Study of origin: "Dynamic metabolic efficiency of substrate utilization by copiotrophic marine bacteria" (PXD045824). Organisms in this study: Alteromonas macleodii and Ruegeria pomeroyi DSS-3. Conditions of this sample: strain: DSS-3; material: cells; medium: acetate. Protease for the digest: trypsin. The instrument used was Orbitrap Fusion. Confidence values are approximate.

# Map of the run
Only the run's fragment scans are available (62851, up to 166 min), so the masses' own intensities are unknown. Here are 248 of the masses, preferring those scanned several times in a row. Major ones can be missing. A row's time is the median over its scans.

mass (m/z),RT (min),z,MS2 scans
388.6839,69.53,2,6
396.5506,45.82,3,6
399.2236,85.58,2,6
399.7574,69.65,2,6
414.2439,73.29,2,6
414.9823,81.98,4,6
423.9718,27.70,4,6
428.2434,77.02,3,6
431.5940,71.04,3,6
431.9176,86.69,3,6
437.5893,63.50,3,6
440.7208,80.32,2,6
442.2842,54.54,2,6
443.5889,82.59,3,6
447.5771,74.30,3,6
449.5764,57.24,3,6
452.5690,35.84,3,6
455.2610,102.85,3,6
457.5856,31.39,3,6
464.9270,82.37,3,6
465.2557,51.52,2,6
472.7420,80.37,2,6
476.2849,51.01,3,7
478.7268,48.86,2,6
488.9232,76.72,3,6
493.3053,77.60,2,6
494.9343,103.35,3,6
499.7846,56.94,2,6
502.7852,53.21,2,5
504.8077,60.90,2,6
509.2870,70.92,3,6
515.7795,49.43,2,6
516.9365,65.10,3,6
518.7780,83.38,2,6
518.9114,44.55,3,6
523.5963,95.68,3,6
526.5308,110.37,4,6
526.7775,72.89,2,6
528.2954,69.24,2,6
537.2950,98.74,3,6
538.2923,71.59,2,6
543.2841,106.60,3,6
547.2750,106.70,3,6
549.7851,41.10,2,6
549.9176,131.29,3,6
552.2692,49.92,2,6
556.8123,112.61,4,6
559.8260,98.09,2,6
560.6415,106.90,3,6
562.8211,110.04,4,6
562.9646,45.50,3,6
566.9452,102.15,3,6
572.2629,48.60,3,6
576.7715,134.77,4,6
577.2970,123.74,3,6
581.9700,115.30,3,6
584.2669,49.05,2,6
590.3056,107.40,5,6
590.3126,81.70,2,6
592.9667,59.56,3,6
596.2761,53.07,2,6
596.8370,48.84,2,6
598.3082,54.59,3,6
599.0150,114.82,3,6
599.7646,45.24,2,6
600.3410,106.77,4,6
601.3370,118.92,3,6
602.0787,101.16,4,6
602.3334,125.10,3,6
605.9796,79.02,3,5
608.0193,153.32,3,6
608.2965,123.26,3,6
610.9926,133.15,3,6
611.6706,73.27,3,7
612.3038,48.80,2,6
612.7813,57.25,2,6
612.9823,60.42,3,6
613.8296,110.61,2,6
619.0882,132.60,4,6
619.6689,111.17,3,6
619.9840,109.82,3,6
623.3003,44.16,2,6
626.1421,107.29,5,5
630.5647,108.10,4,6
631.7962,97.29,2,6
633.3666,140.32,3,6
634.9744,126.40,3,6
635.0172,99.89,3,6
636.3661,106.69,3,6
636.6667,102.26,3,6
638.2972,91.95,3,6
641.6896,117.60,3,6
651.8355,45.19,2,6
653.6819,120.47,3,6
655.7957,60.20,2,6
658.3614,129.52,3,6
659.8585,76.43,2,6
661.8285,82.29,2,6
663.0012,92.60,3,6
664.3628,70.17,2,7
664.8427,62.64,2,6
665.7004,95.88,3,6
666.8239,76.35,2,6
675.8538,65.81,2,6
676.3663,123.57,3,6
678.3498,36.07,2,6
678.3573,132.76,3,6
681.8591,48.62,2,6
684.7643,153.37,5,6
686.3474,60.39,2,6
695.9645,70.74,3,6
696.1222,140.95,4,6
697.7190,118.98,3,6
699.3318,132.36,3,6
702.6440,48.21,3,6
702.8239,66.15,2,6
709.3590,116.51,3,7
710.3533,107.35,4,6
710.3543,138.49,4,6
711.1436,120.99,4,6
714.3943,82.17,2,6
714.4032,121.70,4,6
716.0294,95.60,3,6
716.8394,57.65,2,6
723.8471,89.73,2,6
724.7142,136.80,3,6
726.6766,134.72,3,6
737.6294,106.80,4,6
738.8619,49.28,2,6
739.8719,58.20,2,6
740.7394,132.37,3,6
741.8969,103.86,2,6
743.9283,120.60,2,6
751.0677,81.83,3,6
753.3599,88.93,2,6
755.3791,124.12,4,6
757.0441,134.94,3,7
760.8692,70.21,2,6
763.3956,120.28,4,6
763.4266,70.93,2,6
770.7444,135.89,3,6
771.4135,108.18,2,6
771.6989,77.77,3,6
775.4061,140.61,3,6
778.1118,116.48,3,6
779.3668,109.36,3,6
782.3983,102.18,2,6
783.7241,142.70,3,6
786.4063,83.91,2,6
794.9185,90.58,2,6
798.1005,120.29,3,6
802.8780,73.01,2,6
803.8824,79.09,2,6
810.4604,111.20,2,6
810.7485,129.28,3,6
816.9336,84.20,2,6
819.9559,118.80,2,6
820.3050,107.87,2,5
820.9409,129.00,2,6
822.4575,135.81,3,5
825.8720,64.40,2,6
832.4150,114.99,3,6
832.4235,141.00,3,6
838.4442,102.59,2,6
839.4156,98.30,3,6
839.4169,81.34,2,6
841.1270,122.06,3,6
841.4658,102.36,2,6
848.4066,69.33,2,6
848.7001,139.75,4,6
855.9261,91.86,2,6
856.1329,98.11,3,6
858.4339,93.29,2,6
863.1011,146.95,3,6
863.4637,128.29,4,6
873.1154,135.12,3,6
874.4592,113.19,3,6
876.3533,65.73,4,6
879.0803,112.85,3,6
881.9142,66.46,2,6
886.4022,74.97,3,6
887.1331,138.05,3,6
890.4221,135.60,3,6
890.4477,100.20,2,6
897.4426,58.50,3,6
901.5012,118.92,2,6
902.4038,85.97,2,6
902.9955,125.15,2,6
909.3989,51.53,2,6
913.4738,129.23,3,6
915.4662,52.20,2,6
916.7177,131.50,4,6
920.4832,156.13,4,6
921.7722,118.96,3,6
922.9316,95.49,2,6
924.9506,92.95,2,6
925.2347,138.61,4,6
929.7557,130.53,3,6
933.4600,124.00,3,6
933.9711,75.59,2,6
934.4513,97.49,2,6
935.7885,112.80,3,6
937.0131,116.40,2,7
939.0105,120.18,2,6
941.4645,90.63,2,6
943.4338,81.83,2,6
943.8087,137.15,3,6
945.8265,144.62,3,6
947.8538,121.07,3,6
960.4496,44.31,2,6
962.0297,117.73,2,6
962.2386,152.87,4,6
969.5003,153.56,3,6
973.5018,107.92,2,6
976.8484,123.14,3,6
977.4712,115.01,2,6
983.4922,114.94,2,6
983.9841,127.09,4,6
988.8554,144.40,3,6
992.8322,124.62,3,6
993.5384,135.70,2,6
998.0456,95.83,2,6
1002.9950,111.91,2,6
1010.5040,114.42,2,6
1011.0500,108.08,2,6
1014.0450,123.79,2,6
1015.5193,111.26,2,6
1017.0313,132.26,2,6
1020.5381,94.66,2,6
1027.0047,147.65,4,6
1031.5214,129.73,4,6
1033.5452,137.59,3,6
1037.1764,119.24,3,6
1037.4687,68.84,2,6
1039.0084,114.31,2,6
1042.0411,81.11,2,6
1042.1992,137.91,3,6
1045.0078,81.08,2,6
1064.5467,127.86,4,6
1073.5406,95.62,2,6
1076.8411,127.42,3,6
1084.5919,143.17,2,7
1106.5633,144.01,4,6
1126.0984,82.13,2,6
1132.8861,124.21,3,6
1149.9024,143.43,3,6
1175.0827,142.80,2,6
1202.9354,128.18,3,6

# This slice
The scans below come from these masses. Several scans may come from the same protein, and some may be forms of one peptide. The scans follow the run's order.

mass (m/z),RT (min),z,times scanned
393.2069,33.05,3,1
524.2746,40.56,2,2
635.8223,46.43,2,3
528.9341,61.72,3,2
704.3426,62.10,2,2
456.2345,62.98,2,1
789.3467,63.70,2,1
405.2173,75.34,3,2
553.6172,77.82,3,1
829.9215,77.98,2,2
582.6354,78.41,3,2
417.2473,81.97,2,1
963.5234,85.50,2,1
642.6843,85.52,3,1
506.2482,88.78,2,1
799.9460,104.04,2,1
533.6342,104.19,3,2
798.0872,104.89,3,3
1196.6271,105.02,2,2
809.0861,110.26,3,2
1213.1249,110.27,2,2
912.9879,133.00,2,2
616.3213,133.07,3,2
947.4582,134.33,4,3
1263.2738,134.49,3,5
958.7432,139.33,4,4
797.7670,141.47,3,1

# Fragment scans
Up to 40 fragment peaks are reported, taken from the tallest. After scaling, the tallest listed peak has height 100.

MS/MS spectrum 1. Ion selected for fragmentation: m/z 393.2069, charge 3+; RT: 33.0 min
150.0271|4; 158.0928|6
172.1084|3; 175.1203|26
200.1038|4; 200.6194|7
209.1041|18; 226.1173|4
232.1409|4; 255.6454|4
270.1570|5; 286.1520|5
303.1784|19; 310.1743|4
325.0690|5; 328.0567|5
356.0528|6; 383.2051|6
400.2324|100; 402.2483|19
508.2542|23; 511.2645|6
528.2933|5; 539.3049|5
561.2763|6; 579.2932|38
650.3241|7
Interpretation: HALGEAAQPAGR
P(correct): 0.99
Fragment matches:
* 175.1203 = y1
* 232.1409 = y2
* 303.1784 = y3
* 400.2324 = y4
* 200.6194 = y4(2+)
* 528.2933 = y5
* 209.1041 = b2
* 508.2542 = b5
* 579.2932 = b6
* 650.3241 = b7
* 158.0928 = y1-NH3
* 286.1520 = y3-NH3
* 383.2051 = y4-NH3
* 511.2645 = y5-NH3
* 561.2763 = b6-H2O
* 172.1084 = int(AQ-CO)
* 200.1038 = int(AQ)
* 226.1173 = int(QP)

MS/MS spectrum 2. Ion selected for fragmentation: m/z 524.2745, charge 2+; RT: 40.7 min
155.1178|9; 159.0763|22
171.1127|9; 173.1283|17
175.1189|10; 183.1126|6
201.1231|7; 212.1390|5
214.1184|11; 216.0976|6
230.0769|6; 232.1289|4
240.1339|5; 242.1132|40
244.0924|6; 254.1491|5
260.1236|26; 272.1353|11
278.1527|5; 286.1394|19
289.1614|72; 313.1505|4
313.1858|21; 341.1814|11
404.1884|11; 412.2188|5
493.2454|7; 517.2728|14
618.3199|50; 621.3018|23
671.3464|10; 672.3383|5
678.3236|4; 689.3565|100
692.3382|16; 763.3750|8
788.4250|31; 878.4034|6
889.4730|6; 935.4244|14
Interpretation: TGTVATIDNR
P(correct): 0.99
Fragment matches:
* 175.1189 = y1
* 289.1614 = y2
* 404.1884 = y3
* 517.2728 = y4
* 618.3199 = y5
* 689.3565 = y6
* 788.4250 = y7
* 889.4730 = y8
* 159.0763 = b2
* 260.1236 = b3
* 272.1353 = y2-NH3
* 671.3464 = y6-H2O
* 242.1132 = b3-H2O
* 341.1814 = b4-H2O
* 412.2188 = b5-H2O
* 232.1289 = a3
* 173.1283 = int(TV-CO)
* 183.1126 = int(TV-H2O)
* 201.1231 = int(TV)
* 230.0769 = int(DN)
Probably mixed in: LGDAAGAGSAMK (2+, m/z 524.76): b2 171.1127, y2 278.1527, b3 286.1394, y5 493.2454, y7 621.3018, y8 692.3382, y9 763.3750, y10 878.4034, y11 935.4244

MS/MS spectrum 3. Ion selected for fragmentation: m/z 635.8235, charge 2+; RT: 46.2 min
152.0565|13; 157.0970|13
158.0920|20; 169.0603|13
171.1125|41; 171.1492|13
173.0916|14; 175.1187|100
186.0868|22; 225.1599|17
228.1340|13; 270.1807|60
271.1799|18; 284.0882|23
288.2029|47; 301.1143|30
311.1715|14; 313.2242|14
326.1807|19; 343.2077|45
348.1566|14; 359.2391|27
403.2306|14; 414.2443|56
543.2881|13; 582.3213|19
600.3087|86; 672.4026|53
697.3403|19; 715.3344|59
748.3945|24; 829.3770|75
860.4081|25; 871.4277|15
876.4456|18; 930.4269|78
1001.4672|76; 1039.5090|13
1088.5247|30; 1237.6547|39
Interpretation: LGVATNDGEAPAR
P(correct): 0.99
Fragment matches:
* 175.1187 = y1
* 343.2077 = y3
* 414.2443 = y4
* 543.2881 = y5
* 600.3087 = y6
* 715.3344 = y7
* 829.3770 = y8
* 930.4269 = y9
* 1001.4672 = y10
* 171.1125 = b2
* 270.1807 = b3
* 158.0920 = y1-NH3
* 326.1807 = y3-NH3
* 157.0970 = int(GV)
* 173.0916 = int(AT)
* 228.1340 = int(GVA)

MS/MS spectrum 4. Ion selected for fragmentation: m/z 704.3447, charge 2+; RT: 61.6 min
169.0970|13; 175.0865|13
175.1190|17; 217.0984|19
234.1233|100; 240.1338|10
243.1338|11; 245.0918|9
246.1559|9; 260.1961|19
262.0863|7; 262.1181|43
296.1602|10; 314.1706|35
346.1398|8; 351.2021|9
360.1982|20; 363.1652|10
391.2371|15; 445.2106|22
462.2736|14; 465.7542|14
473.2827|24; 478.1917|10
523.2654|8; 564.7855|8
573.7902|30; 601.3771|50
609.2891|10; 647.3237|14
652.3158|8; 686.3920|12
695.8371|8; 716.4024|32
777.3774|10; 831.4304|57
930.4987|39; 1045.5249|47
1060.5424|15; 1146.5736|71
Interpretation: NFTDVDDKINAR
P(correct): 0.99
Fragment matches:
* 175.1190 = y1
* 246.1559 = y2
* 360.1982 = y3
* 473.2827 = y4
* 601.3771 = y5
* 716.4024 = y6
* 831.4304 = y7
* 930.4987 = y8
* 465.7542 = y8(2+)
* 1045.5249 = y9
* 523.2654 = y9(2+)
* 1146.5736 = y10
* 573.7902 = y10(2+)
* 647.3237 = y11(2+)
* 262.1181 = b2
* 363.1652 = b3
* 478.1917 = b4
* 564.7855 = y10-H2O(2+)
* 245.0918 = b2-NH3
* 346.1398 = b3-NH3
* 234.1233 = a2
* 695.8371 = precursor-NH3(2+)

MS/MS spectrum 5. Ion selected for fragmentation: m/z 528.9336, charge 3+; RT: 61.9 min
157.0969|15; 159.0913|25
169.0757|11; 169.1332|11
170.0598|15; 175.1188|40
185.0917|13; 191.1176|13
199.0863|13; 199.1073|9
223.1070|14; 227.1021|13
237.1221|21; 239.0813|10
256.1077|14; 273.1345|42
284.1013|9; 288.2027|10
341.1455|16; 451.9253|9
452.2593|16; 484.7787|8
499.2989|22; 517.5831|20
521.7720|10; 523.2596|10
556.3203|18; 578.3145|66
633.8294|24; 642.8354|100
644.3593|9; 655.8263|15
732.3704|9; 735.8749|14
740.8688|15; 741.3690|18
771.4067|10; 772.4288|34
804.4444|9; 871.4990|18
Interpretation: NWELRDQSGPVQR
P(correct): 0.99
Fragment matches:
* 175.1188 = y1
* 499.2989 = y4
* 556.3203 = y5
* 771.4067 = y7
* 521.7720 = y9(2+)
* 578.3145 = y10(2+)
* 642.8354 = y11(2+)
* 735.8749 = y12(2+)
* 633.8294 = y11-H2O(2+)
* 284.1013 = b2-NH3
* 273.1345 = a2
* 523.2596 = precursor-NH3(3+)
* 159.0913 = imm(W)

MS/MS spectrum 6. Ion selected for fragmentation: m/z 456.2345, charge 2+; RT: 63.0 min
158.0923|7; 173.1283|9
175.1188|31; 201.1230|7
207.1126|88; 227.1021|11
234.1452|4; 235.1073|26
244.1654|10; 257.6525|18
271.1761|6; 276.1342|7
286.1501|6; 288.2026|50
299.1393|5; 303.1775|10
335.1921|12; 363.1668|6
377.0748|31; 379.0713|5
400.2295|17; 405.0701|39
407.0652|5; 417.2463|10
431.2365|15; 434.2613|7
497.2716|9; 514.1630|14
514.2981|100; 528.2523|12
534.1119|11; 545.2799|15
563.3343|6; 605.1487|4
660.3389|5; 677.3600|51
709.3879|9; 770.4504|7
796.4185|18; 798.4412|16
Interpretation: AYYPEIR
P(correct): 0.99
Fragment matches:
* 175.1188 = y1
* 288.2026 = y2
* 417.2463 = y3
* 514.2981 = y4
* 257.6525 = y4(2+)
* 677.3600 = y5
* 235.1073 = b2
* 158.0923 = y1-NH3
* 271.1761 = y2-NH3
* 497.2716 = y4-NH3
* 660.3389 = y5-NH3
* 207.1126 = a2
* 227.1021 = int(PE)

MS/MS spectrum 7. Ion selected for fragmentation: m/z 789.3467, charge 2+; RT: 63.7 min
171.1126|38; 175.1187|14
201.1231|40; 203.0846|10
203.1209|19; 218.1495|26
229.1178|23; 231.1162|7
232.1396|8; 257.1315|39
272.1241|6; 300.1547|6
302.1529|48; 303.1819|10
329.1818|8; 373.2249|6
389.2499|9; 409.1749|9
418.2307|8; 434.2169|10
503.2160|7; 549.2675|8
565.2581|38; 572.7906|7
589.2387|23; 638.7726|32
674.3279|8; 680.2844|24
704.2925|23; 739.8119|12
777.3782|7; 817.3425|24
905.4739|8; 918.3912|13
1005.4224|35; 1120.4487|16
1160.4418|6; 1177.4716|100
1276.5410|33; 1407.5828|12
Interpretation: VAMVGDSTHDMMAGR
P(correct): 0.99
Fragment matches:
* 175.1187 = y1
* 232.1396 = y2
* 434.2169 = y4
* 565.2581 = y5
* 680.2844 = y6
* 817.3425 = y7
* 409.1749 = y7(2+)
* 918.3912 = y8
* 1005.4224 = y9
* 503.2160 = y9(2+)
* 1120.4487 = y10
* 1177.4716 = y11
* 589.2387 = y11(2+)
* 1276.5410 = y12
* 638.7726 = y12(2+)
* 1407.5828 = y13
* 704.2925 = y13(2+)
* 739.8119 = y14(2+)
* 171.1126 = b2
* 302.1529 = b3
* 1160.4418 = y11-NH3
* 203.0846 = int(AM)
* 203.1209 = int(MV-CO)
* 231.1162 = int(MV)
* 272.1241 = int(VGD)
Probably mixed in: DIADQQKEVMAEAK (2+, m/z 788.39): y2 218.1495, b2 229.1178, b3 300.1547, y4 418.2307, y5 549.2675, y7 777.3782, y8 905.4739

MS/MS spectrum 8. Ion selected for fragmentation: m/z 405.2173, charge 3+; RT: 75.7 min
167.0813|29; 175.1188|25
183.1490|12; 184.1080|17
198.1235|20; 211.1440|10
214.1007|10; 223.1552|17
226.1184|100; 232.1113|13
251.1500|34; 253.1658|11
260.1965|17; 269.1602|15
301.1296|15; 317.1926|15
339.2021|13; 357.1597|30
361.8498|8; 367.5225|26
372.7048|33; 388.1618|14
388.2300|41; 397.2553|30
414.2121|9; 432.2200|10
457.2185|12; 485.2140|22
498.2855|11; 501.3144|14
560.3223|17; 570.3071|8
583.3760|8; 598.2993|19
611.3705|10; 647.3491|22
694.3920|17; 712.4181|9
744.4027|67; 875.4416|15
Interpretation: LPQMPSYHLK
P(correct): 0.99
Fragment matches:
* 260.1965 = y2
* 397.2553 = y3
* 560.3223 = y4
* 647.3491 = y5
* 744.4027 = y6
* 372.7048 = y6(2+)
* 875.4416 = y7
* 367.5225 = y9(3+)
* 211.1440 = b2
* 339.2021 = b3
* 183.1490 = a2
* 357.1597 = int(PQM)
* 388.1618 = int(SYH)
* 414.2121 = int(YHL)
* 485.2140 = int(PSYH)
* 598.2993 = int(PSYHL)
Probably mixed in: LRPMLTLAAAR (3+, m/z 404.91): y1 175.1188, y3 317.1926, y4 388.2300, b4 498.2855, y5 501.3144, b5 611.3705, b6 712.4181

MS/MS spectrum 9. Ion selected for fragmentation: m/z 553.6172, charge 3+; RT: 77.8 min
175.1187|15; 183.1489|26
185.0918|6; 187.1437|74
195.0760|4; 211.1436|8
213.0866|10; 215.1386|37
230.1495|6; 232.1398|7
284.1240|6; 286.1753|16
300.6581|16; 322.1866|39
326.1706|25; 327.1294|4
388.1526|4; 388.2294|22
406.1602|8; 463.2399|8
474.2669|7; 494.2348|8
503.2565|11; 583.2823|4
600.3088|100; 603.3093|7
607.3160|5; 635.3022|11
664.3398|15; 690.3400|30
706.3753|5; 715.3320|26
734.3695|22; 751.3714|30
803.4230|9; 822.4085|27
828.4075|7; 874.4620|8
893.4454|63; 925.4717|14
Interpretation: TKEEFVPIDPDNVR
P(correct): 0.99
Fragment matches:
* 175.1187 = y1
* 388.2294 = y3
* 503.2565 = y4
* 600.3088 = y5
* 300.6581 = y5(2+)
* 715.3320 = y6
* 925.4717 = y8
* 463.2399 = y8(2+)
* 230.1495 = b2
* 635.3022 = b5
* 734.3695 = b6
* 583.2823 = y5-NH3
* 706.3753 = a6
* 326.1706 = int(PID)
* 327.1294 = int(PDN)
* 388.1526 = int(EEF-H2O)
* 406.1602 = int(EEF)
Probably mixed in: TLAASGIGDFR (2+, m/z 554.29): b2 215.1386, b3 286.1753, y2 322.1866, y4 494.2348, y5 607.3160, y6 664.3398, y7 751.3714, y8 822.4085, y9 893.4454

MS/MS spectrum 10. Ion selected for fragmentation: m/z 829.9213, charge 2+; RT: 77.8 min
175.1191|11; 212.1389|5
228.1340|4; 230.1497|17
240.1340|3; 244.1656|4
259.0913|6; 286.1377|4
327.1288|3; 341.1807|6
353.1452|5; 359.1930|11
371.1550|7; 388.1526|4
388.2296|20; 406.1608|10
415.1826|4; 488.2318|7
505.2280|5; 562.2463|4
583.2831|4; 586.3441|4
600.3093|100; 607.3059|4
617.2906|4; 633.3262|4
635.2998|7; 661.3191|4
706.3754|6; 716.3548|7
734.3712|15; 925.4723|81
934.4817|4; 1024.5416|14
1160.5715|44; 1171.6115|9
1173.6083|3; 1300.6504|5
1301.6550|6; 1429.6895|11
The same neutral mass as scan 9, in a different charge state and at about the same time. Shared peaks include scan 9's b2, b5, b6, y1, y3, y5 and y8.
Interpretation: TKEEFVPIDPDNVR
P(correct): 0.99
Fragment matches:
* 175.1191 = y1
* 388.2296 = y3
* 600.3093 = y5
* 925.4723 = y8
* 1024.5416 = y9
* 1171.6115 = y10
* 1300.6504 = y11
* 1429.6895 = y12
* 230.1497 = b2
* 359.1930 = b3
* 488.2318 = b4
* 635.2998 = b5
* 734.3712 = b6
* 583.2831 = y5-NH3
* 212.1389 = b2-H2O
* 341.1807 = b3-H2O
* 617.2906 = b5-H2O
* 716.3548 = b6-H2O
* 607.3059 = a5
* 706.3754 = a6
* 259.0913 = int(EE)
* 327.1288 = int(PDN)
* 388.1526 = int(EEF-H2O)
* 406.1608 = int(EEF)
* 505.2280 = int(EEFV)
* 1301.6550 = y11 13C

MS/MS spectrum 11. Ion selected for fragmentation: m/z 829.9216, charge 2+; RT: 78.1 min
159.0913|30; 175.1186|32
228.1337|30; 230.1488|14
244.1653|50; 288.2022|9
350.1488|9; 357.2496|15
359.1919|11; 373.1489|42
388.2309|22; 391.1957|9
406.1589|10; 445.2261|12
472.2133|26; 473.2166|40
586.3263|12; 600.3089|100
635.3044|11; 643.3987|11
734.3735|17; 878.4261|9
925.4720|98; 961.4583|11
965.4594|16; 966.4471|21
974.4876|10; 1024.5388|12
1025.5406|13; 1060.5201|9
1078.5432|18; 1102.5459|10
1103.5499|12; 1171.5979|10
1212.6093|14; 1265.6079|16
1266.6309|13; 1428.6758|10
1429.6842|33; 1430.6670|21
Same precursor as scan 10 and at about the same time. The peaks in common include that scan's b6, y1, y3, y5, y8, y9, y10 and y12.
Interpretation: TKEEFVPIDPDNVR
P(correct): 0.99
Fragment matches:
* 175.1186 = y1
* 388.2309 = y3
* 600.3089 = y5
* 925.4720 = y8
* 1024.5388 = y9
* 1171.5979 = y10
* 1429.6842 = y12
* 230.1488 = b2
* 359.1919 = b3
* 635.3044 = b5
* 734.3735 = b6
* 406.1589 = int(EEF)
* 1025.5406 = y9 13C

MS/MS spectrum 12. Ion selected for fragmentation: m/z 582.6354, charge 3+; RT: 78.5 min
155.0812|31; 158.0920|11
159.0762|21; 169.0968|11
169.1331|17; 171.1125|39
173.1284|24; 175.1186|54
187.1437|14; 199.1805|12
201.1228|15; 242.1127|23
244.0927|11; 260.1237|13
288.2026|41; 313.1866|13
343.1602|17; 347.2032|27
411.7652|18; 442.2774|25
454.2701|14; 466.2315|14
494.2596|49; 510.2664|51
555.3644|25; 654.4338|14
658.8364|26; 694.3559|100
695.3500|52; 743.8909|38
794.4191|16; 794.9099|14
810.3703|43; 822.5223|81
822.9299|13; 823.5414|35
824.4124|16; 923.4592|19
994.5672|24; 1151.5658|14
Against scan 2, this peptide measures about 698.35 Da heavier. Shared peaks include that scan's b2, b3 and y1.
Interpretation: TGTVATIDNRNWELR
P(correct): 0.99
Fragment matches:
* 175.1186 = y1
* 288.2026 = y2
* 494.2596 = y7(2+)
* 658.8364 = y10(2+)
* 694.3559 = y11(2+)
* 743.8909 = y12(2+)
* 794.4191 = y13(2+)
* 822.9299 = y14(2+)
* 159.0762 = b2
* 260.1237 = b3
* 158.0920 = y1-NH3
* 242.1127 = b3-H2O
* 343.1602 = int(IDN)
Probably mixed in: PGPVDKDLLDNAYATR (3+, m/z 582.30): b2 155.0812, y3 347.2032, b5 466.2315, y4 510.2664, y6 695.3500, y7 810.3703, y8 923.4592, y10 1151.5658

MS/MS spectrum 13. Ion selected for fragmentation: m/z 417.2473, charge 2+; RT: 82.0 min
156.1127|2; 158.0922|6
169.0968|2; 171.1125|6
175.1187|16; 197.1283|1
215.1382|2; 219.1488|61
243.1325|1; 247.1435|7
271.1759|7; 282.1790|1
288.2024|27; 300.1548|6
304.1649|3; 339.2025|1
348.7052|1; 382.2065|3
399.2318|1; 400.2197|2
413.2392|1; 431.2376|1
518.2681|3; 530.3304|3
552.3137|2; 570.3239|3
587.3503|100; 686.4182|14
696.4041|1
Interpretation: FVGIELR
P(correct): 0.99
Fragment matches:
* 175.1187 = y1
* 288.2024 = y2
* 530.3304 = y4
* 587.3503 = y5
* 686.4182 = y6
* 247.1435 = b2
* 304.1649 = b3
* 158.0922 = y1-NH3
* 271.1759 = y2-NH3
* 399.2318 = y3-H2O
* 400.2197 = y3-NH3
* 570.3239 = y5-NH3
* 219.1488 = a2
* 171.1125 = int(GI)
* 215.1382 = int(IE-CO)
* 243.1325 = int(IE)
* 300.1548 = int(GIE)
* 413.2392 = int(GIEL)

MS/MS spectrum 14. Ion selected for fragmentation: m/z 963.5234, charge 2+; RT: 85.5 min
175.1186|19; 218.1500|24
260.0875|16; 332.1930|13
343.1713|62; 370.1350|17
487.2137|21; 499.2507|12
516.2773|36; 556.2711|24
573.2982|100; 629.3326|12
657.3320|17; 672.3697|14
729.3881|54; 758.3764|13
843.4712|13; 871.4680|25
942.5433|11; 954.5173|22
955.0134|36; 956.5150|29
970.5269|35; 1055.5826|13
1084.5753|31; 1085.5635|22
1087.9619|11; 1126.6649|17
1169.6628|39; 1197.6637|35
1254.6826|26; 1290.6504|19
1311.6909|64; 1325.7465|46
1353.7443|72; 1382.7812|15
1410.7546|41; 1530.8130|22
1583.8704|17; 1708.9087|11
Interpretation: RADGSGITLVNIGVGPSNAK
P(correct): 0.99
Fragment matches:
* 218.1500 = y2
* 332.1930 = y3
* 516.2773 = y5
* 573.2982 = y6
* 672.3697 = y7
* 729.3881 = y8
* 956.5150 = y10
* 1055.5826 = y11
* 1382.7812 = y14
* 1583.8704 = y17
* 343.1713 = b3
* 657.3320 = b7
* 758.3764 = b8
* 871.4680 = b9
* 970.5269 = b10
* 1084.5753 = b11
* 1197.6637 = b12
* 1254.6826 = b13
* 1353.7443 = b14
* 1410.7546 = b15
* 1708.9087 = b18
* 499.2507 = y5-NH3
* 556.2711 = y6-NH3
* 629.3326 = a7
* 843.4712 = a9
* 1169.6628 = a12
* 1325.7465 = a14
* 954.5173 = precursor-H2O(2+)
* 955.0134 = precursor-NH3(2+)
* 260.0875 = int(DGS)

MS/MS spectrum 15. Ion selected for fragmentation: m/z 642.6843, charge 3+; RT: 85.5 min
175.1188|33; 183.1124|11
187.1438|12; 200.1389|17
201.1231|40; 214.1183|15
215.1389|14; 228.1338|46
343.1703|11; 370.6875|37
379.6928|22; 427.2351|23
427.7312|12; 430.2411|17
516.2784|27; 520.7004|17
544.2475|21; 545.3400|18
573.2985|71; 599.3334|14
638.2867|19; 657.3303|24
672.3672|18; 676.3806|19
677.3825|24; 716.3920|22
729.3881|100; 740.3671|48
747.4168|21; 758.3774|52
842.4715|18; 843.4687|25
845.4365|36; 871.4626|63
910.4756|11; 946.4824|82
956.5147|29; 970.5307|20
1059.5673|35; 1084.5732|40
The same neutral mass as scan 14, in a different charge state and at about the same time. Shared peaks include that scan's b9, b10, b11, y5, y6, y7, y8 and y10.
Interpretation: RADGSGITLVNIGVGPSNAK
P(correct): 0.99
Fragment matches:
* 516.2784 = y5
* 573.2985 = y6
* 672.3672 = y7
* 729.3881 = y8
* 842.4715 = y9
* 956.5147 = y10
* 343.1703 = b3
* 544.2475 = b6
* 657.3303 = b7
* 758.3774 = b8
* 379.6928 = b8(2+)
* 871.4626 = b9
* 970.5307 = b10
* 1084.5732 = b11
* 599.3334 = b12(2+)
* 677.3825 = b14(2+)
* 200.1389 = y2-H2O
* 201.1231 = y2-NH3
* 740.3671 = b8-H2O
* 370.6875 = b8-H2O(2+)
* 843.4687 = a9
* 187.1438 = int(IT-CO)
* 214.1183 = int(VN)
* 215.1389 = int(IT)
* 228.1338 = int(NI)
Probably mixed in: GHGLSDAPEGPYAMGTLVR (3+, m/z 643.32): y1 175.1188, y5 545.3400, b7 638.2867, y6 676.3806, y7 747.4168, y8 910.4756

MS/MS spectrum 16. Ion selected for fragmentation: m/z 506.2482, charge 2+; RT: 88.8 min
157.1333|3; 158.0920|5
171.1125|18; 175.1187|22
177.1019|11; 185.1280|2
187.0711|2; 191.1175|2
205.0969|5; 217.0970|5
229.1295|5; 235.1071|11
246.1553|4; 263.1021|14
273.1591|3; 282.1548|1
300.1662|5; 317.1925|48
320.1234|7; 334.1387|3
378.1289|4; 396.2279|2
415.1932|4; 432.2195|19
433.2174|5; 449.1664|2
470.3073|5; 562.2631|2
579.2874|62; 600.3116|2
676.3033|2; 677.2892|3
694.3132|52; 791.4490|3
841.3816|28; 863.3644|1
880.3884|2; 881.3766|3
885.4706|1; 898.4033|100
Interpretation: IGFDFDAAR
P(correct): 0.99
Fragment matches:
* 175.1187 = y1
* 246.1553 = y2
* 317.1925 = y3
* 432.2195 = y4
* 579.2874 = y5
* 694.3132 = y6
* 841.3816 = y7
* 898.4033 = y8
* 171.1125 = b2
* 158.0920 = y1-NH3
* 229.1295 = y2-NH3
* 676.3033 = y6-H2O
* 880.3884 = y8-H2O
* 881.3766 = y8-NH3
* 300.1662 = b3-H2O
* 415.1932 = b4-H2O
* 562.2631 = b5-H2O
* 677.2892 = b6-H2O
* 177.1019 = int(GF-CO)
* 187.0711 = int(DA)
* 205.0969 = int(GF)
* 235.1071 = int(FD-CO)
* 263.1021 = int(FD)
* 320.1234 = int(GFD)
* 334.1387 = int(FDA)
* 378.1289 = int(DFD)
* 449.1664 = int(DFDA)

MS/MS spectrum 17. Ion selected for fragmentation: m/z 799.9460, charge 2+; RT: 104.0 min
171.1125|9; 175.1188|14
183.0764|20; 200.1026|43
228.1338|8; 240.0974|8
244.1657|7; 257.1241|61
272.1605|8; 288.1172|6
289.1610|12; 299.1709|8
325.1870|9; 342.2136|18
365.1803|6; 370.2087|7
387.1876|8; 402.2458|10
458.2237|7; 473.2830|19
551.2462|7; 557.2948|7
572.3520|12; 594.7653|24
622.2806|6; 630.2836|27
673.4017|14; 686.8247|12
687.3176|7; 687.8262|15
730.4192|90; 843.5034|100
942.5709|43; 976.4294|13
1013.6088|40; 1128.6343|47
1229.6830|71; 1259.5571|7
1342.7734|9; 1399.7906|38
Interpretation: AQGLTDAVLGTVALNR
P(correct): 0.99
Fragment matches:
* 175.1188 = y1
* 289.1610 = y2
* 402.2458 = y3
* 473.2830 = y4
* 572.3520 = y5
* 673.4017 = y6
* 730.4192 = y7
* 843.5034 = y8
* 942.5709 = y9
* 1013.6088 = y10
* 1128.6343 = y11
* 1229.6830 = y12
* 1342.7734 = y13
* 1399.7906 = y14
* 200.1026 = b2
* 257.1241 = b3
* 370.2087 = b4
* 183.0764 = b2-NH3
* 240.0974 = b3-NH3
* 342.2136 = a4
* 171.1125 = int(GL)
* 228.1338 = int(LN)
* 272.1605 = int(GLT)
* 288.1172 = int(TDA)
* 299.1709 = int(QGL)
* 387.1876 = int(GLTD)

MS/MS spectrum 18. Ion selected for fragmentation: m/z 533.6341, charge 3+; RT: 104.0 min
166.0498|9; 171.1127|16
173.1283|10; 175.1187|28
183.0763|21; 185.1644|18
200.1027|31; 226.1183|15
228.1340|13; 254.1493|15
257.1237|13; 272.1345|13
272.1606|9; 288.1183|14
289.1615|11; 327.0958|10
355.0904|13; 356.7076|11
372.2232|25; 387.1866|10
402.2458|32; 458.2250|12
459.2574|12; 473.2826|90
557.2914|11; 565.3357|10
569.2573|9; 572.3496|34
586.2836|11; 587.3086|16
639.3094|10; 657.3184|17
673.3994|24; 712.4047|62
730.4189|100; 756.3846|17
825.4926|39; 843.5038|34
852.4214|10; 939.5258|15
Same neutral mass as scan 17, at another charge and at about the same time. The peaks in common include scan 17's y1, y2, y3, y4, y5, y6, y7 and y8.
Interpretation: AQGLTDAVLGTVALNR
P(correct): 0.99
Fragment matches:
* 175.1187 = y1
* 289.1615 = y2
* 402.2458 = y3
* 473.2826 = y4
* 572.3496 = y5
* 673.3994 = y6
* 730.4189 = y7
* 843.5038 = y8
* 200.1027 = b2
* 257.1237 = b3
* 586.2836 = b6
* 657.3184 = b7
* 756.3846 = b8
* 272.1345 = y2-NH3
* 712.4047 = y7-H2O
* 356.7076 = y7-H2O(2+)
* 825.4926 = y8-H2O
* 183.0763 = b2-NH3
* 569.2573 = b6-NH3
* 639.3094 = b7-H2O
* 171.1127 = int(GL)
* 228.1340 = int(LN)
* 254.1493 = int(GLT-H2O)
* 272.1606 = int(GLT)
* 288.1183 = int(TDA)
* 387.1866 = int(GLTD)

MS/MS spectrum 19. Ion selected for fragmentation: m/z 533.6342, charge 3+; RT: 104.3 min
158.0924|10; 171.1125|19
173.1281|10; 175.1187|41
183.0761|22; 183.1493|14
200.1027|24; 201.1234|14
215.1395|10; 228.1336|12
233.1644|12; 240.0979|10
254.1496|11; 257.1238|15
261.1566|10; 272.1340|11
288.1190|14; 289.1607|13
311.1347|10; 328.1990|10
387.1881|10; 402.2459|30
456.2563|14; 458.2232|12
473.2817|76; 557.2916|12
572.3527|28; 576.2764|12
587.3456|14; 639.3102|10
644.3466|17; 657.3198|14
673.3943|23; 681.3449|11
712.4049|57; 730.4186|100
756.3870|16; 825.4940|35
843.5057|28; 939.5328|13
Same precursor as scan 18 and at about the same time. Recurring here: that scan's y1, y2, y3, y4, y5, y6, y7 and y8.
Interpretation: AQGLTDAVLGTVALNR
P(correct): 0.99
Fragment matches:
* 175.1187 = y1
* 289.1607 = y2
* 402.2459 = y3
* 473.2817 = y4
* 572.3527 = y5
* 673.3943 = y6
* 730.4186 = y7
* 843.5057 = y8
* 200.1027 = b2
* 257.1238 = b3
* 657.3198 = b7
* 756.3870 = b8
* 158.0924 = y1-NH3
* 272.1340 = y2-NH3
* 456.2563 = y4-NH3
* 328.1990 = y6-H2O(2+)
* 712.4049 = y7-H2O
* 825.4940 = y8-H2O
* 183.0761 = b2-NH3
* 240.0979 = b3-NH3
* 639.3102 = b7-H2O
* 171.1125 = int(GL)
* 173.1281 = int(TV-CO)
* 201.1234 = int(TV)
* 215.1395 = int(LT)
* 228.1336 = int(LN)
* 288.1190 = int(TDA)
* 387.1881 = int(GLTD)

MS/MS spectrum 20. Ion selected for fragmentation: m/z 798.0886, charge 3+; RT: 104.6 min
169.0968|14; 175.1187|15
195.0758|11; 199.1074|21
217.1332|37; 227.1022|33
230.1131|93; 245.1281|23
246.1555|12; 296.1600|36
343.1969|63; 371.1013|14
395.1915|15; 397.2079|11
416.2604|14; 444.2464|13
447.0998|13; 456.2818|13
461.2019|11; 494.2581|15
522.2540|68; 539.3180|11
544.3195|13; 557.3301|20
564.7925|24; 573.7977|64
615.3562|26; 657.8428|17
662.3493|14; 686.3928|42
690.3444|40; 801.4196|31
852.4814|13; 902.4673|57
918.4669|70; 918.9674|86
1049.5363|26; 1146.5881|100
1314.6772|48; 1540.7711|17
Interpretation: TQLITPPTPEPAPFTDAAQAVAR
P(correct): 0.99
Fragment matches:
* 175.1187 = y1
* 246.1555 = y2
* 416.2604 = y4
* 544.3195 = y5
* 615.3562 = y6
* 686.3928 = y7
* 801.4196 = y8
* 902.4673 = y9
* 1049.5363 = y10
* 1146.5881 = y11
* 573.7977 = y11(2+)
* 1314.6772 = y13
* 657.8428 = y13(2+)
* 1540.7711 = y15
* 918.4669 = y18(2+)
* 230.1131 = b2
* 343.1969 = b3
* 456.2818 = b4
* 557.3301 = b5
* 852.4814 = b8
* 564.7925 = y11-H2O(2+)
* 539.3180 = b5-H2O
* 169.0968 = int(PA)
* 199.1074 = int(TP)
* 217.1332 = int(PF-CO)
* 227.1022 = int(PE)
* 245.1281 = int(PF)
* 296.1600 = int(TPP)
* 395.1915 = int(PEPA)
* 397.2079 = int(TPPT)
* 461.2019 = int(PFTD)
* 522.2540 = int(PPTPE)
* 918.9674 = y18(2+) 13C

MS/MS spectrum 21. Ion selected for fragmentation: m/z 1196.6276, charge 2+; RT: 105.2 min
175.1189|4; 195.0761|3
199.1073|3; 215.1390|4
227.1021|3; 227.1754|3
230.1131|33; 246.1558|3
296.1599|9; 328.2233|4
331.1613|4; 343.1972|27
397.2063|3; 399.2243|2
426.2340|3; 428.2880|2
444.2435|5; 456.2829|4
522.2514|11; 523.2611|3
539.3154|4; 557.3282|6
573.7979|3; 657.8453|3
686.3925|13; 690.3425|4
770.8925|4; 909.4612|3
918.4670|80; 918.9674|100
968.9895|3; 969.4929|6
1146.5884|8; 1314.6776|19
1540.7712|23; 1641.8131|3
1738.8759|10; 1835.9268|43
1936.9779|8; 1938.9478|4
Same neutral mass as scan 20, at another charge. Shared peaks include that scan's y2, y7, y11, y11(2+), y13, y13(2+), y15 and y18(2+).
Interpretation: TQLITPPTPEPAPFTDAAQAVAR
P(correct): 0.99
Fragment matches:
* 175.1189 = y1
* 246.1558 = y2
* 686.3925 = y7
* 1146.5884 = y11
* 573.7979 = y11(2+)
* 1314.6776 = y13
* 657.8453 = y13(2+)
* 1540.7712 = y15
* 770.8925 = y15(2+)
* 1641.8131 = y16
* 1738.8759 = y17
* 1835.9268 = y18
* 918.4670 = y18(2+)
* 1936.9779 = y19
* 968.9895 = y19(2+)
* 230.1131 = b2
* 343.1972 = b3
* 456.2829 = b4
* 557.3282 = b5
* 909.4612 = y18-H2O(2+)
* 539.3154 = b5-H2O
* 428.2880 = a4
* 199.1073 = int(TP)
* 215.1390 = int(IT)
* 227.1021 = int(PE)
* 227.1754 = int(LI)
* 296.1599 = int(TPP)
* 328.2233 = int(LIT)
* 397.2063 = int(TPPT)
* 522.2514 = int(PPTPE)
* 918.9674 = y18(2+) 13C
* 969.4929 = y19(2+) 13C

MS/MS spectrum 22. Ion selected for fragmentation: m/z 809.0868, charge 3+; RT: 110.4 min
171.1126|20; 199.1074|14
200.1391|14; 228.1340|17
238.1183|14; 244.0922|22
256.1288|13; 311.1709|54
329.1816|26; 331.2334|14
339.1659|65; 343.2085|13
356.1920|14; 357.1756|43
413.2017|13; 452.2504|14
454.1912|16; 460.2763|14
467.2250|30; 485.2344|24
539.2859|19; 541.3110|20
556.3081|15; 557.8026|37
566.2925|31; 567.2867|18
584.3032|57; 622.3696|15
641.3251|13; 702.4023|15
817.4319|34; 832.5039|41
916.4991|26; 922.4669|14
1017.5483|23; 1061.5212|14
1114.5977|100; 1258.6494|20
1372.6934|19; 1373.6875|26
Interpretation: EGGIQVPSATINGSPTVDELEALK
P(correct): 0.99
Fragment matches:
* 331.2334 = y3
* 460.2763 = y4
* 702.4023 = y6
* 817.4319 = y7
* 916.4991 = y8
* 1017.5483 = y9
* 1114.5977 = y10
* 557.8026 = y10(2+)
* 1258.6494 = y12
* 1372.6934 = y13
* 244.0922 = b3
* 357.1756 = b4
* 485.2344 = b5
* 584.3032 = b6
* 339.1659 = b4-H2O
* 467.2250 = b5-H2O
* 566.2925 = b6-H2O
* 922.4669 = b10-H2O
* 329.1816 = a4
* 556.3081 = a6
* 171.1126 = int(GI)
* 199.1074 = int(PT)
* 200.1391 = int(QV-CO)
* 228.1340 = int(QV)
* 238.1183 = int(PSA-H2O)
* 256.1288 = int(PSA)
* 356.1920 = int(GGIQ)
* 413.2017 = int(PTVD)
* 1373.6875 = y13 13C

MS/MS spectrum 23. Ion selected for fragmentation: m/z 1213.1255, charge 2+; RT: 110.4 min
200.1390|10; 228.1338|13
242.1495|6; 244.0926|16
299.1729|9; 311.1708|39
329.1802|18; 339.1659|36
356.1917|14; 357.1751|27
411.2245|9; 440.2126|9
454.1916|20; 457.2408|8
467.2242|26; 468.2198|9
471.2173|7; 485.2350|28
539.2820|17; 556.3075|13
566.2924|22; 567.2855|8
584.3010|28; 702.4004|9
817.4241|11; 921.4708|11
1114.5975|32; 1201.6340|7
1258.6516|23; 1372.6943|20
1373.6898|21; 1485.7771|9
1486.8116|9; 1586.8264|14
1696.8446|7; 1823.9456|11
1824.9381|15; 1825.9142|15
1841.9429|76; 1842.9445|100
The same neutral mass as scan 22, in a different charge state and at about the same time. The peaks in common include scan 22's b4, b5, b6, y6, y7, y10, y12 and y13.
Interpretation: EGGIQVPSATINGSPTVDELEALK
P(correct): 0.99
Fragment matches:
* 702.4004 = y6
* 817.4241 = y7
* 1114.5975 = y10
* 1201.6340 = y11
* 1258.6516 = y12
* 1372.6943 = y13
* 1485.7771 = y14
* 1586.8264 = y15
* 1841.9429 = y18
* 921.4708 = y18(2+)
* 244.0926 = b3
* 357.1751 = b4
* 485.2350 = b5
* 584.3010 = b6
* 1823.9456 = y18-H2O
* 339.1659 = b4-H2O
* 467.2242 = b5-H2O
* 566.2924 = b6-H2O
* 329.1802 = a4
* 457.2408 = a5
* 556.3075 = a6
* 200.1390 = int(QV-CO)
* 228.1338 = int(QV)
* 242.1495 = int(IQ)
* 299.1729 = int(GIQ)
* 356.1917 = int(GGIQ)
* 1373.6898 = y13 13C
* 1824.9381 = y18-H2O 13C
* 1842.9445 = y18 13C

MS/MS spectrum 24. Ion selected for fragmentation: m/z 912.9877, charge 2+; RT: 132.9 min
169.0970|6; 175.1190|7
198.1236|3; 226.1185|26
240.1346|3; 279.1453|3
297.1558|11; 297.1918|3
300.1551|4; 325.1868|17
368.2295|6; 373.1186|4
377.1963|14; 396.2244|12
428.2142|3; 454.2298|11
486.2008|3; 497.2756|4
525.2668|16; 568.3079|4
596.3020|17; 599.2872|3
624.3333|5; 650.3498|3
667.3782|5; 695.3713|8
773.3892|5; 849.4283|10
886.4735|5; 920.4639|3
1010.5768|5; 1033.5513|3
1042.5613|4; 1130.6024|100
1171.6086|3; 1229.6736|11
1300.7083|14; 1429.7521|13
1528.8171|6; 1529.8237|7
Interpretation: APQVEAVPLAPFLDAMR
P(correct): 0.99
Fragment matches:
* 175.1190 = y1
* 377.1963 = y3
* 849.4283 = y7
* 920.4639 = y8
* 1033.5513 = y9
* 1130.6024 = y10
* 1229.6736 = y11
* 1300.7083 = y12
* 1429.7521 = y13
* 1528.8171 = y14
* 169.0970 = b2
* 297.1558 = b3
* 396.2244 = b4
* 525.2668 = b5
* 596.3020 = b6
* 695.3713 = b7
* 279.1453 = b3-H2O
* 368.2295 = a4
* 497.2756 = a5
* 568.3079 = a6
* 667.3782 = a7
* 198.1236 = int(PQ-CO)
* 226.1185 = int(PQ)
* 300.1551 = int(VEA)
* 325.1868 = int(PQV)
* 428.2142 = int(QVEA)
* 454.2298 = int(PQVE)
* 624.3333 = int(PQVEAV)
* 1529.8237 = y14 13C
Probably mixed in: VLEEPC(+57.02)DILIPAAM(+15.99)EGVINLANADR (3+, m/z 913.79): y7 773.3892, y8 886.4735, y10 1042.5613, y11 1171.6086

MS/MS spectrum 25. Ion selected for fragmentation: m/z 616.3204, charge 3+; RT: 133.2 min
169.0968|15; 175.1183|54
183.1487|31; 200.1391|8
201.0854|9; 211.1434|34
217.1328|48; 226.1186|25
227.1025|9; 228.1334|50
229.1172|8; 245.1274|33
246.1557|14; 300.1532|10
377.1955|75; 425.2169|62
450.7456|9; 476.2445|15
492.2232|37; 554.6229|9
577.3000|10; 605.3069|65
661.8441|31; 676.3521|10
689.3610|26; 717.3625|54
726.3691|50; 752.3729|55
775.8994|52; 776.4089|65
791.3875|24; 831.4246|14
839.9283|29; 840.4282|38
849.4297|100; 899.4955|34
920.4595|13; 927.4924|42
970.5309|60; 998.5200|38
Compared with scan 24, this peptide measures about 21.98 Da heavier. The peaks in common include scan 24's b2, y1, y3, y7 and y8.
Interpretation: APQVEAVPLAPFLDAMR with a sodium ion in place of a proton (+21.982 Da); the site is not settled
P(correct): 0.90
Fragment matches:
* 175.1183 = y1
* 377.1955 = y3
* 492.2232 = y4
* 605.3069 = y5
* 752.3729 = y6
* 849.4297 = y7
* 425.2169 = y7(2+)
* 920.4595 = y8
* 726.3691 = y13(2+)
* 775.8994 = y14(2+)
* 839.9283 = y15(2+)
* 169.0968 = b2
* 927.4924 = b9
* 998.5200 = b10
* 831.4246 = y7-H2O
* 899.4955 = a9
* 970.5309 = a10
* 183.1487 = int(PL-CO)
* 200.1391 = int(QV-CO)
* 211.1434 = int(PL)
* 217.1328 = int(PF-CO)
* 226.1186 = int(PQ)
* 228.1334 = int(QV)
* 229.1172 = int(LD)
* 245.1274 = int(PF)
* 300.1532 = int(LDA)
* 840.4282 = y15(2+) 13C

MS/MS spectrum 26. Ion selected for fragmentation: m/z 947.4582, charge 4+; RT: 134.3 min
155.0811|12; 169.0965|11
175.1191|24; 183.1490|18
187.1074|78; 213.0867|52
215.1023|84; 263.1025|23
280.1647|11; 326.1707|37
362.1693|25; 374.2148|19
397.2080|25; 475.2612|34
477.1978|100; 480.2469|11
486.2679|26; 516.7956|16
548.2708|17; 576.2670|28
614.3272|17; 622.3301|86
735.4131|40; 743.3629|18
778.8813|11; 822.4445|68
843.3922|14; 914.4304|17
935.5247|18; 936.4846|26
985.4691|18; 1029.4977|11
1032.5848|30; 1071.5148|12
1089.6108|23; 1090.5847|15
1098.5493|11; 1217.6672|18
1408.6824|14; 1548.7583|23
Interpretation: DVFDVPDLATTNDDIVNGTHVSEDGAGPLSLFTAQR
P(correct): 0.90
Fragment matches:
* 175.1191 = y1
* 374.2148 = y3
* 475.2612 = y4
* 622.3301 = y5
* 735.4131 = y6
* 822.4445 = y7
* 935.5247 = y8
* 1032.5848 = y9
* 516.7956 = y9(2+)
* 1089.6108 = y10
* 1217.6672 = y12
* 1548.7583 = y15
* 215.1023 = b2
* 362.1693 = b3
* 477.1978 = b4
* 576.2670 = b5
* 187.1074 = a2
* 548.2708 = a5
* 155.0811 = int(GP)
* 213.0867 = int(PD)
* 263.1025 = int(FD)
* 326.1707 = int(PDL)
* 397.2080 = int(PDLA)

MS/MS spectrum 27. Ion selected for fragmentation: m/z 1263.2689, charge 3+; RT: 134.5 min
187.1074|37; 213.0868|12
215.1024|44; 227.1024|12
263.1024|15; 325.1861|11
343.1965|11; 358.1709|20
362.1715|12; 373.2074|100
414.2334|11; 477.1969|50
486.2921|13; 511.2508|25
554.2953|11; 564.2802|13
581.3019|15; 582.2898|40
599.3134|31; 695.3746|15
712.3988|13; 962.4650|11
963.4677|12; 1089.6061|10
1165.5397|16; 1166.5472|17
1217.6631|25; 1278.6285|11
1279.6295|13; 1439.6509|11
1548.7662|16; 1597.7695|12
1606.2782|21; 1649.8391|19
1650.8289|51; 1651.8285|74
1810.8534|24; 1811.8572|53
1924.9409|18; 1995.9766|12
Interpretation: DVFDVPDLATTNDDIVNGTHVSEDGAGPLSLFTAQR at M+1
P(correct): 0.35
Next best: DVFDVPDLATTNDDIVN(+0.98)GTHVSEDGAGPLSLFTAQR 0.20; none of these 0.45
The extra dalton could be deamidation or an isotope peak.
Fragment matches, assuming the first:
* 1089.6061 = y10
* 1217.6631 = y12
* 1548.7662 = y15
* 1606.2782 = y31(2+)
* 215.1024 = b2
* 362.1715 = b3
* 477.1969 = b4
* 1924.9409 = y19-H2O
* 963.4677 = y19-NH3(2+)
* 1597.7695 = y31-NH3(2+)
* 187.1074 = a2

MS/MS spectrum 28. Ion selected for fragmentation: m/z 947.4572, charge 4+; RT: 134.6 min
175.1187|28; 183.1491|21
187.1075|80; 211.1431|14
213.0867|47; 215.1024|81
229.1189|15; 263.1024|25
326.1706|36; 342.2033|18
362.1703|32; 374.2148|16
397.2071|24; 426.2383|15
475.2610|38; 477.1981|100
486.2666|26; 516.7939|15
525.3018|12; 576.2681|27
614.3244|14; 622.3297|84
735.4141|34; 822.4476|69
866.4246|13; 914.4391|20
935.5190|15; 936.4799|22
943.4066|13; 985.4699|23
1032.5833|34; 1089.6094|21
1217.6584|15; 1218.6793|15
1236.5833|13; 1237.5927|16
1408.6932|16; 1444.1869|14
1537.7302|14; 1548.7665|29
Same precursor as scan 26 and at about the same time. The peaks in common include that scan's y5, y6, y7, y9, y9(2+), y10, y12 and y15.
Interpretation: DVFDVPDLATTNDDIVNGTHVSEDGAGPLSLFTAQR
P(correct): 0.90
Fragment matches:
* 175.1187 = y1
* 374.2148 = y3
* 475.2610 = y4
* 622.3297 = y5
* 735.4141 = y6
* 822.4476 = y7
* 1032.5833 = y9
* 516.7939 = y9(2+)
* 1089.6094 = y10
* 1217.6584 = y12
* 1548.7665 = y15
* 215.1024 = b2
* 362.1703 = b3
* 477.1981 = b4
* 576.2681 = b5
* 187.1075 = a2
* 183.1491 = int(PL-CO)
* 211.1431 = int(PL)
* 213.0867 = int(PD)
* 229.1189 = int(DL)
* 263.1024 = int(FD)
* 326.1706 = int(PDL)
* 397.2071 = int(PDLA)

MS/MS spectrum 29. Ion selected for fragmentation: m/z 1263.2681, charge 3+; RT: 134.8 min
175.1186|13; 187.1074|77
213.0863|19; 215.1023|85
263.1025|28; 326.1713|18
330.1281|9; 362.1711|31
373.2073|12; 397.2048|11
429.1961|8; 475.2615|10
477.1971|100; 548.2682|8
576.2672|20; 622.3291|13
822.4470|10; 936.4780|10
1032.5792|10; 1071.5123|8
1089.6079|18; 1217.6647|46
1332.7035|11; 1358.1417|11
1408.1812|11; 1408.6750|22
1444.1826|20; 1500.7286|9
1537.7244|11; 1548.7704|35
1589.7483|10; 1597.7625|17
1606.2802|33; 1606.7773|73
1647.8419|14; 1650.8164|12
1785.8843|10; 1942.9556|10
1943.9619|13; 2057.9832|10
Against scan 26, this peptide measures about 0.98 Da heavier. Recurring here: scan 26's y1, y4, y5, y7, y9, y10, y12 and y15.
Interpretation: DVFDVPDLATTNDDIVN(+0.98)GTHVSEDGAGPLSLFTAQR
P(correct): 0.90
Fragment matches:
* 175.1186 = y1
* 475.2615 = y4
* 622.3291 = y5
* 822.4470 = y7
* 1032.5792 = y9
* 1089.6079 = y10
* 1217.6647 = y12
* 1332.7035 = y13
* 1548.7704 = y15
* 1647.8419 = y16
* 1942.9556 = y19
* 2057.9832 = y20
* 1358.1417 = y26(2+)
* 1408.6750 = y27(2+)
* 1444.1826 = y28(2+)
* 1500.7286 = y29(2+)
* 1606.7773 = y31(2+)
* 215.1023 = b2
* 362.1711 = b3
* 477.1971 = b4
* 576.2672 = b5
* 1597.7625 = y31-H2O(2+)
* 187.1074 = a2
* 548.2682 = a5
* 213.0863 = int(PD)
* 263.1025 = int(FD)
* 326.1713 = int(PDL)
* 397.2048 = int(PDLA)
* 1943.9619 = y19 13C

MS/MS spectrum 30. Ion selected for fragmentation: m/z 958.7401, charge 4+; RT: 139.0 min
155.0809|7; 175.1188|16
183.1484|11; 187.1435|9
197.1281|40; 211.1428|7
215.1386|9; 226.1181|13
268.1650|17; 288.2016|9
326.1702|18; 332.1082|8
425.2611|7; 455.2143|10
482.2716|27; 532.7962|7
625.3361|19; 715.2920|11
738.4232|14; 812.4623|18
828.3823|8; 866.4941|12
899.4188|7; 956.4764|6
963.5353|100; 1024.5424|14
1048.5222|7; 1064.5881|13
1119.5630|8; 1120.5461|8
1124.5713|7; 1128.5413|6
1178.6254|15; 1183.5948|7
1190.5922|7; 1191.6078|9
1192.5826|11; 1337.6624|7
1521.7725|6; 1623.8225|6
Interpretation: LTAPLDEMEIKPSPQFIDALTDDLNTPGAIAELHR
P(correct): 0.90
Fragment matches:
* 175.1188 = y1
* 425.2611 = y3
* 625.3361 = y5
* 738.4232 = y6
* 963.5353 = y9
* 482.2716 = y9(2+)
* 1064.5881 = y10
* 532.7962 = y10(2+)
* 1178.6254 = y11
* 1521.7725 = y14
* 215.1386 = b2
* 197.1281 = b2-H2O
* 268.1650 = b3-H2O
* 187.1435 = a2
* 155.0809 = int(PG)
* 183.1484 = int(PL-CO)
* 211.1428 = int(PL)
* 226.1181 = int(PQ)
* 326.1702 = int(PLD)
* 332.1082 = int(TDD)
* 455.2143 = int(PLDE)
* 715.2920 = int(PLDEME)

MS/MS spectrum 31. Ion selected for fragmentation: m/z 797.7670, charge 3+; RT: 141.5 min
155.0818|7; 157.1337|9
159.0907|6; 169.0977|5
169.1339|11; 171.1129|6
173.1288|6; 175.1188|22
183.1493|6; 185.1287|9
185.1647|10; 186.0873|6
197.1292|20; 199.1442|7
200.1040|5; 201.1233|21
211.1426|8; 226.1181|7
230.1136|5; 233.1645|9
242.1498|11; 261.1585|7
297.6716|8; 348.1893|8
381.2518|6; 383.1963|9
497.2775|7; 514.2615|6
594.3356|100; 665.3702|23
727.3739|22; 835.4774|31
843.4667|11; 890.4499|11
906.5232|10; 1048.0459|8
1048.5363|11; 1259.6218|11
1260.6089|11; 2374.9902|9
Interpretation: LFSPSAAWQVGDILAGLAPPPGAR
P(correct): 0.90
Fragment matches:
* 175.1188 = y1
* 497.2775 = y5
* 594.3356 = y6
* 297.6716 = y6(2+)
* 665.3702 = y7
* 835.4774 = y9
* 906.5232 = y10
* 261.1585 = b2
* 348.1893 = b3
* 1259.6218 = b12
* 383.1963 = y4-NH3
* 514.2615 = b5-H2O
* 233.1645 = a2
* 155.0818 = int(PG)
* 157.1337 = int(LA-CO)
* 169.0977 = int(AP)
* 171.1129 = int(GL)
* 185.1287 = int(LA)
* 226.1181 = int(PGA)
* 230.1136 = int(SAA)
* 242.1498 = int(LAG)
* 159.0907 = imm(W)

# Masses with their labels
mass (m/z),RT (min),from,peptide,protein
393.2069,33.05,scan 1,HALGEAAQPAGR,pbpC
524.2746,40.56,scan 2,TGTVATIDNR,amn
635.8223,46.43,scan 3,LGVATNDGEAPAR,phosphoglycolate phosphatase (Q5LPU8)
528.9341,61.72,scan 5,NWELRDQSGPVQR,amn
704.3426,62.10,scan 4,NFTDVDDKINAR,cysS
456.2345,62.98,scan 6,AYYPEIR,amn
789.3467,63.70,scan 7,VAMVGDSTHDMMAGR,phosphoglycolate phosphatase (Q5LPU8)
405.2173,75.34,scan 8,LPQMPSYHLK,amn
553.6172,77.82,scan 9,TKEEFVPIDPDNVR,cysS
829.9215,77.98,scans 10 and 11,TKEEFVPIDPDNVR,cysS
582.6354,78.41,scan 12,TGTVATIDNRNWELR,amn
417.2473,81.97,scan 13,FVGIELR,RDD family protein (Q5LQC4)
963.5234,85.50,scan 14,RADGSGITLVNIGVGPSNAK,amn
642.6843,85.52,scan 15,RADGSGITLVNIGVGPSNAK,amn
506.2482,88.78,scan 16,IGFDFDAAR,phosphoglycolate phosphatase (Q5LPU8)
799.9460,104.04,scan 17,AQGLTDAVLGTVALNR,RDD family protein (Q5LQC4)
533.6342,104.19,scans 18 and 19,AQGLTDAVLGTVALNR,RDD family protein (Q5LQC4)
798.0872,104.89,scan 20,TQLITPPTPEPAPFTDAAQAVAR,amn
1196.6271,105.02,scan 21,TQLITPPTPEPAPFTDAAQAVAR,amn
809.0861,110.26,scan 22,EGGIQVPSATINGSPTVDELEALK,cysS
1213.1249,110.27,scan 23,EGGIQVPSATINGSPTVDELEALK,cysS
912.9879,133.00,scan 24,APQVEAVPLAPFLDAMR,phosphoglycolate phosphatase (Q5LPU8)
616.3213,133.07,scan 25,"APQVEAVPLAPFLDAMR, carrying a sodium ion in place of a proton (+21.982 Da) at an undetermined site",phosphoglycolate phosphatase (Q5LPU8)
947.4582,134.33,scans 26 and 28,DVFDVPDLATTNDDIVNGTHVSEDGAGPLSLFTAQR,amn
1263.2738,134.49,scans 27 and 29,DVFDVPDLATTNDDIVN(+0.98)GTHVSEDGAGPLSLFTAQR,amn
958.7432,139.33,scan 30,LTAPLDEMEIKPSPQFIDALTDDLNTPGAIAELHR,cysS
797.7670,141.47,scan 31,LFSPSAAWQVGDILAGLAPPPGAR,pbpC

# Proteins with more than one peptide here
- Scans 1 and 31: 2 peptides of peptidoglycan glycosyltransferase (pbpC, Q5LWT2). These scans cover residues 465-500 of its 679 residues.
- Scans 2, 5, 6, 8, 12, 14, 15, 20, 21, 26, 28 and 29: 8 peptides of AMP nucleosidase (amn, Q5LM19). These scans cover residues 2-24, 55-61, 149-184, 258-287 and 373-395 of its 487 residues. Scan 27 may belong here too.
- Scans 3, 7, 16, 24 and 25: 4 peptides of phosphoglycolate phosphatase (SPO2751, Q5LPU8). These scans cover residues 47-55, 97-113, 119-131 and 176-190 of its 229 residues.
- Scans 4, 9, 10, 11, 22, 23 and 30: 4 peptides of Cysteine--tRNA ligase (cysS, Q5LRJ6). These scans cover residues 13-26, 70-81, 328-362 and 442-465 of its 465 residues.
- Scans 13, 17, 18 and 19: 2 peptides of RDD family protein (SPO2568, Q5LQC4). These scans cover residues 78-84 and 126-141 of its 145 residues.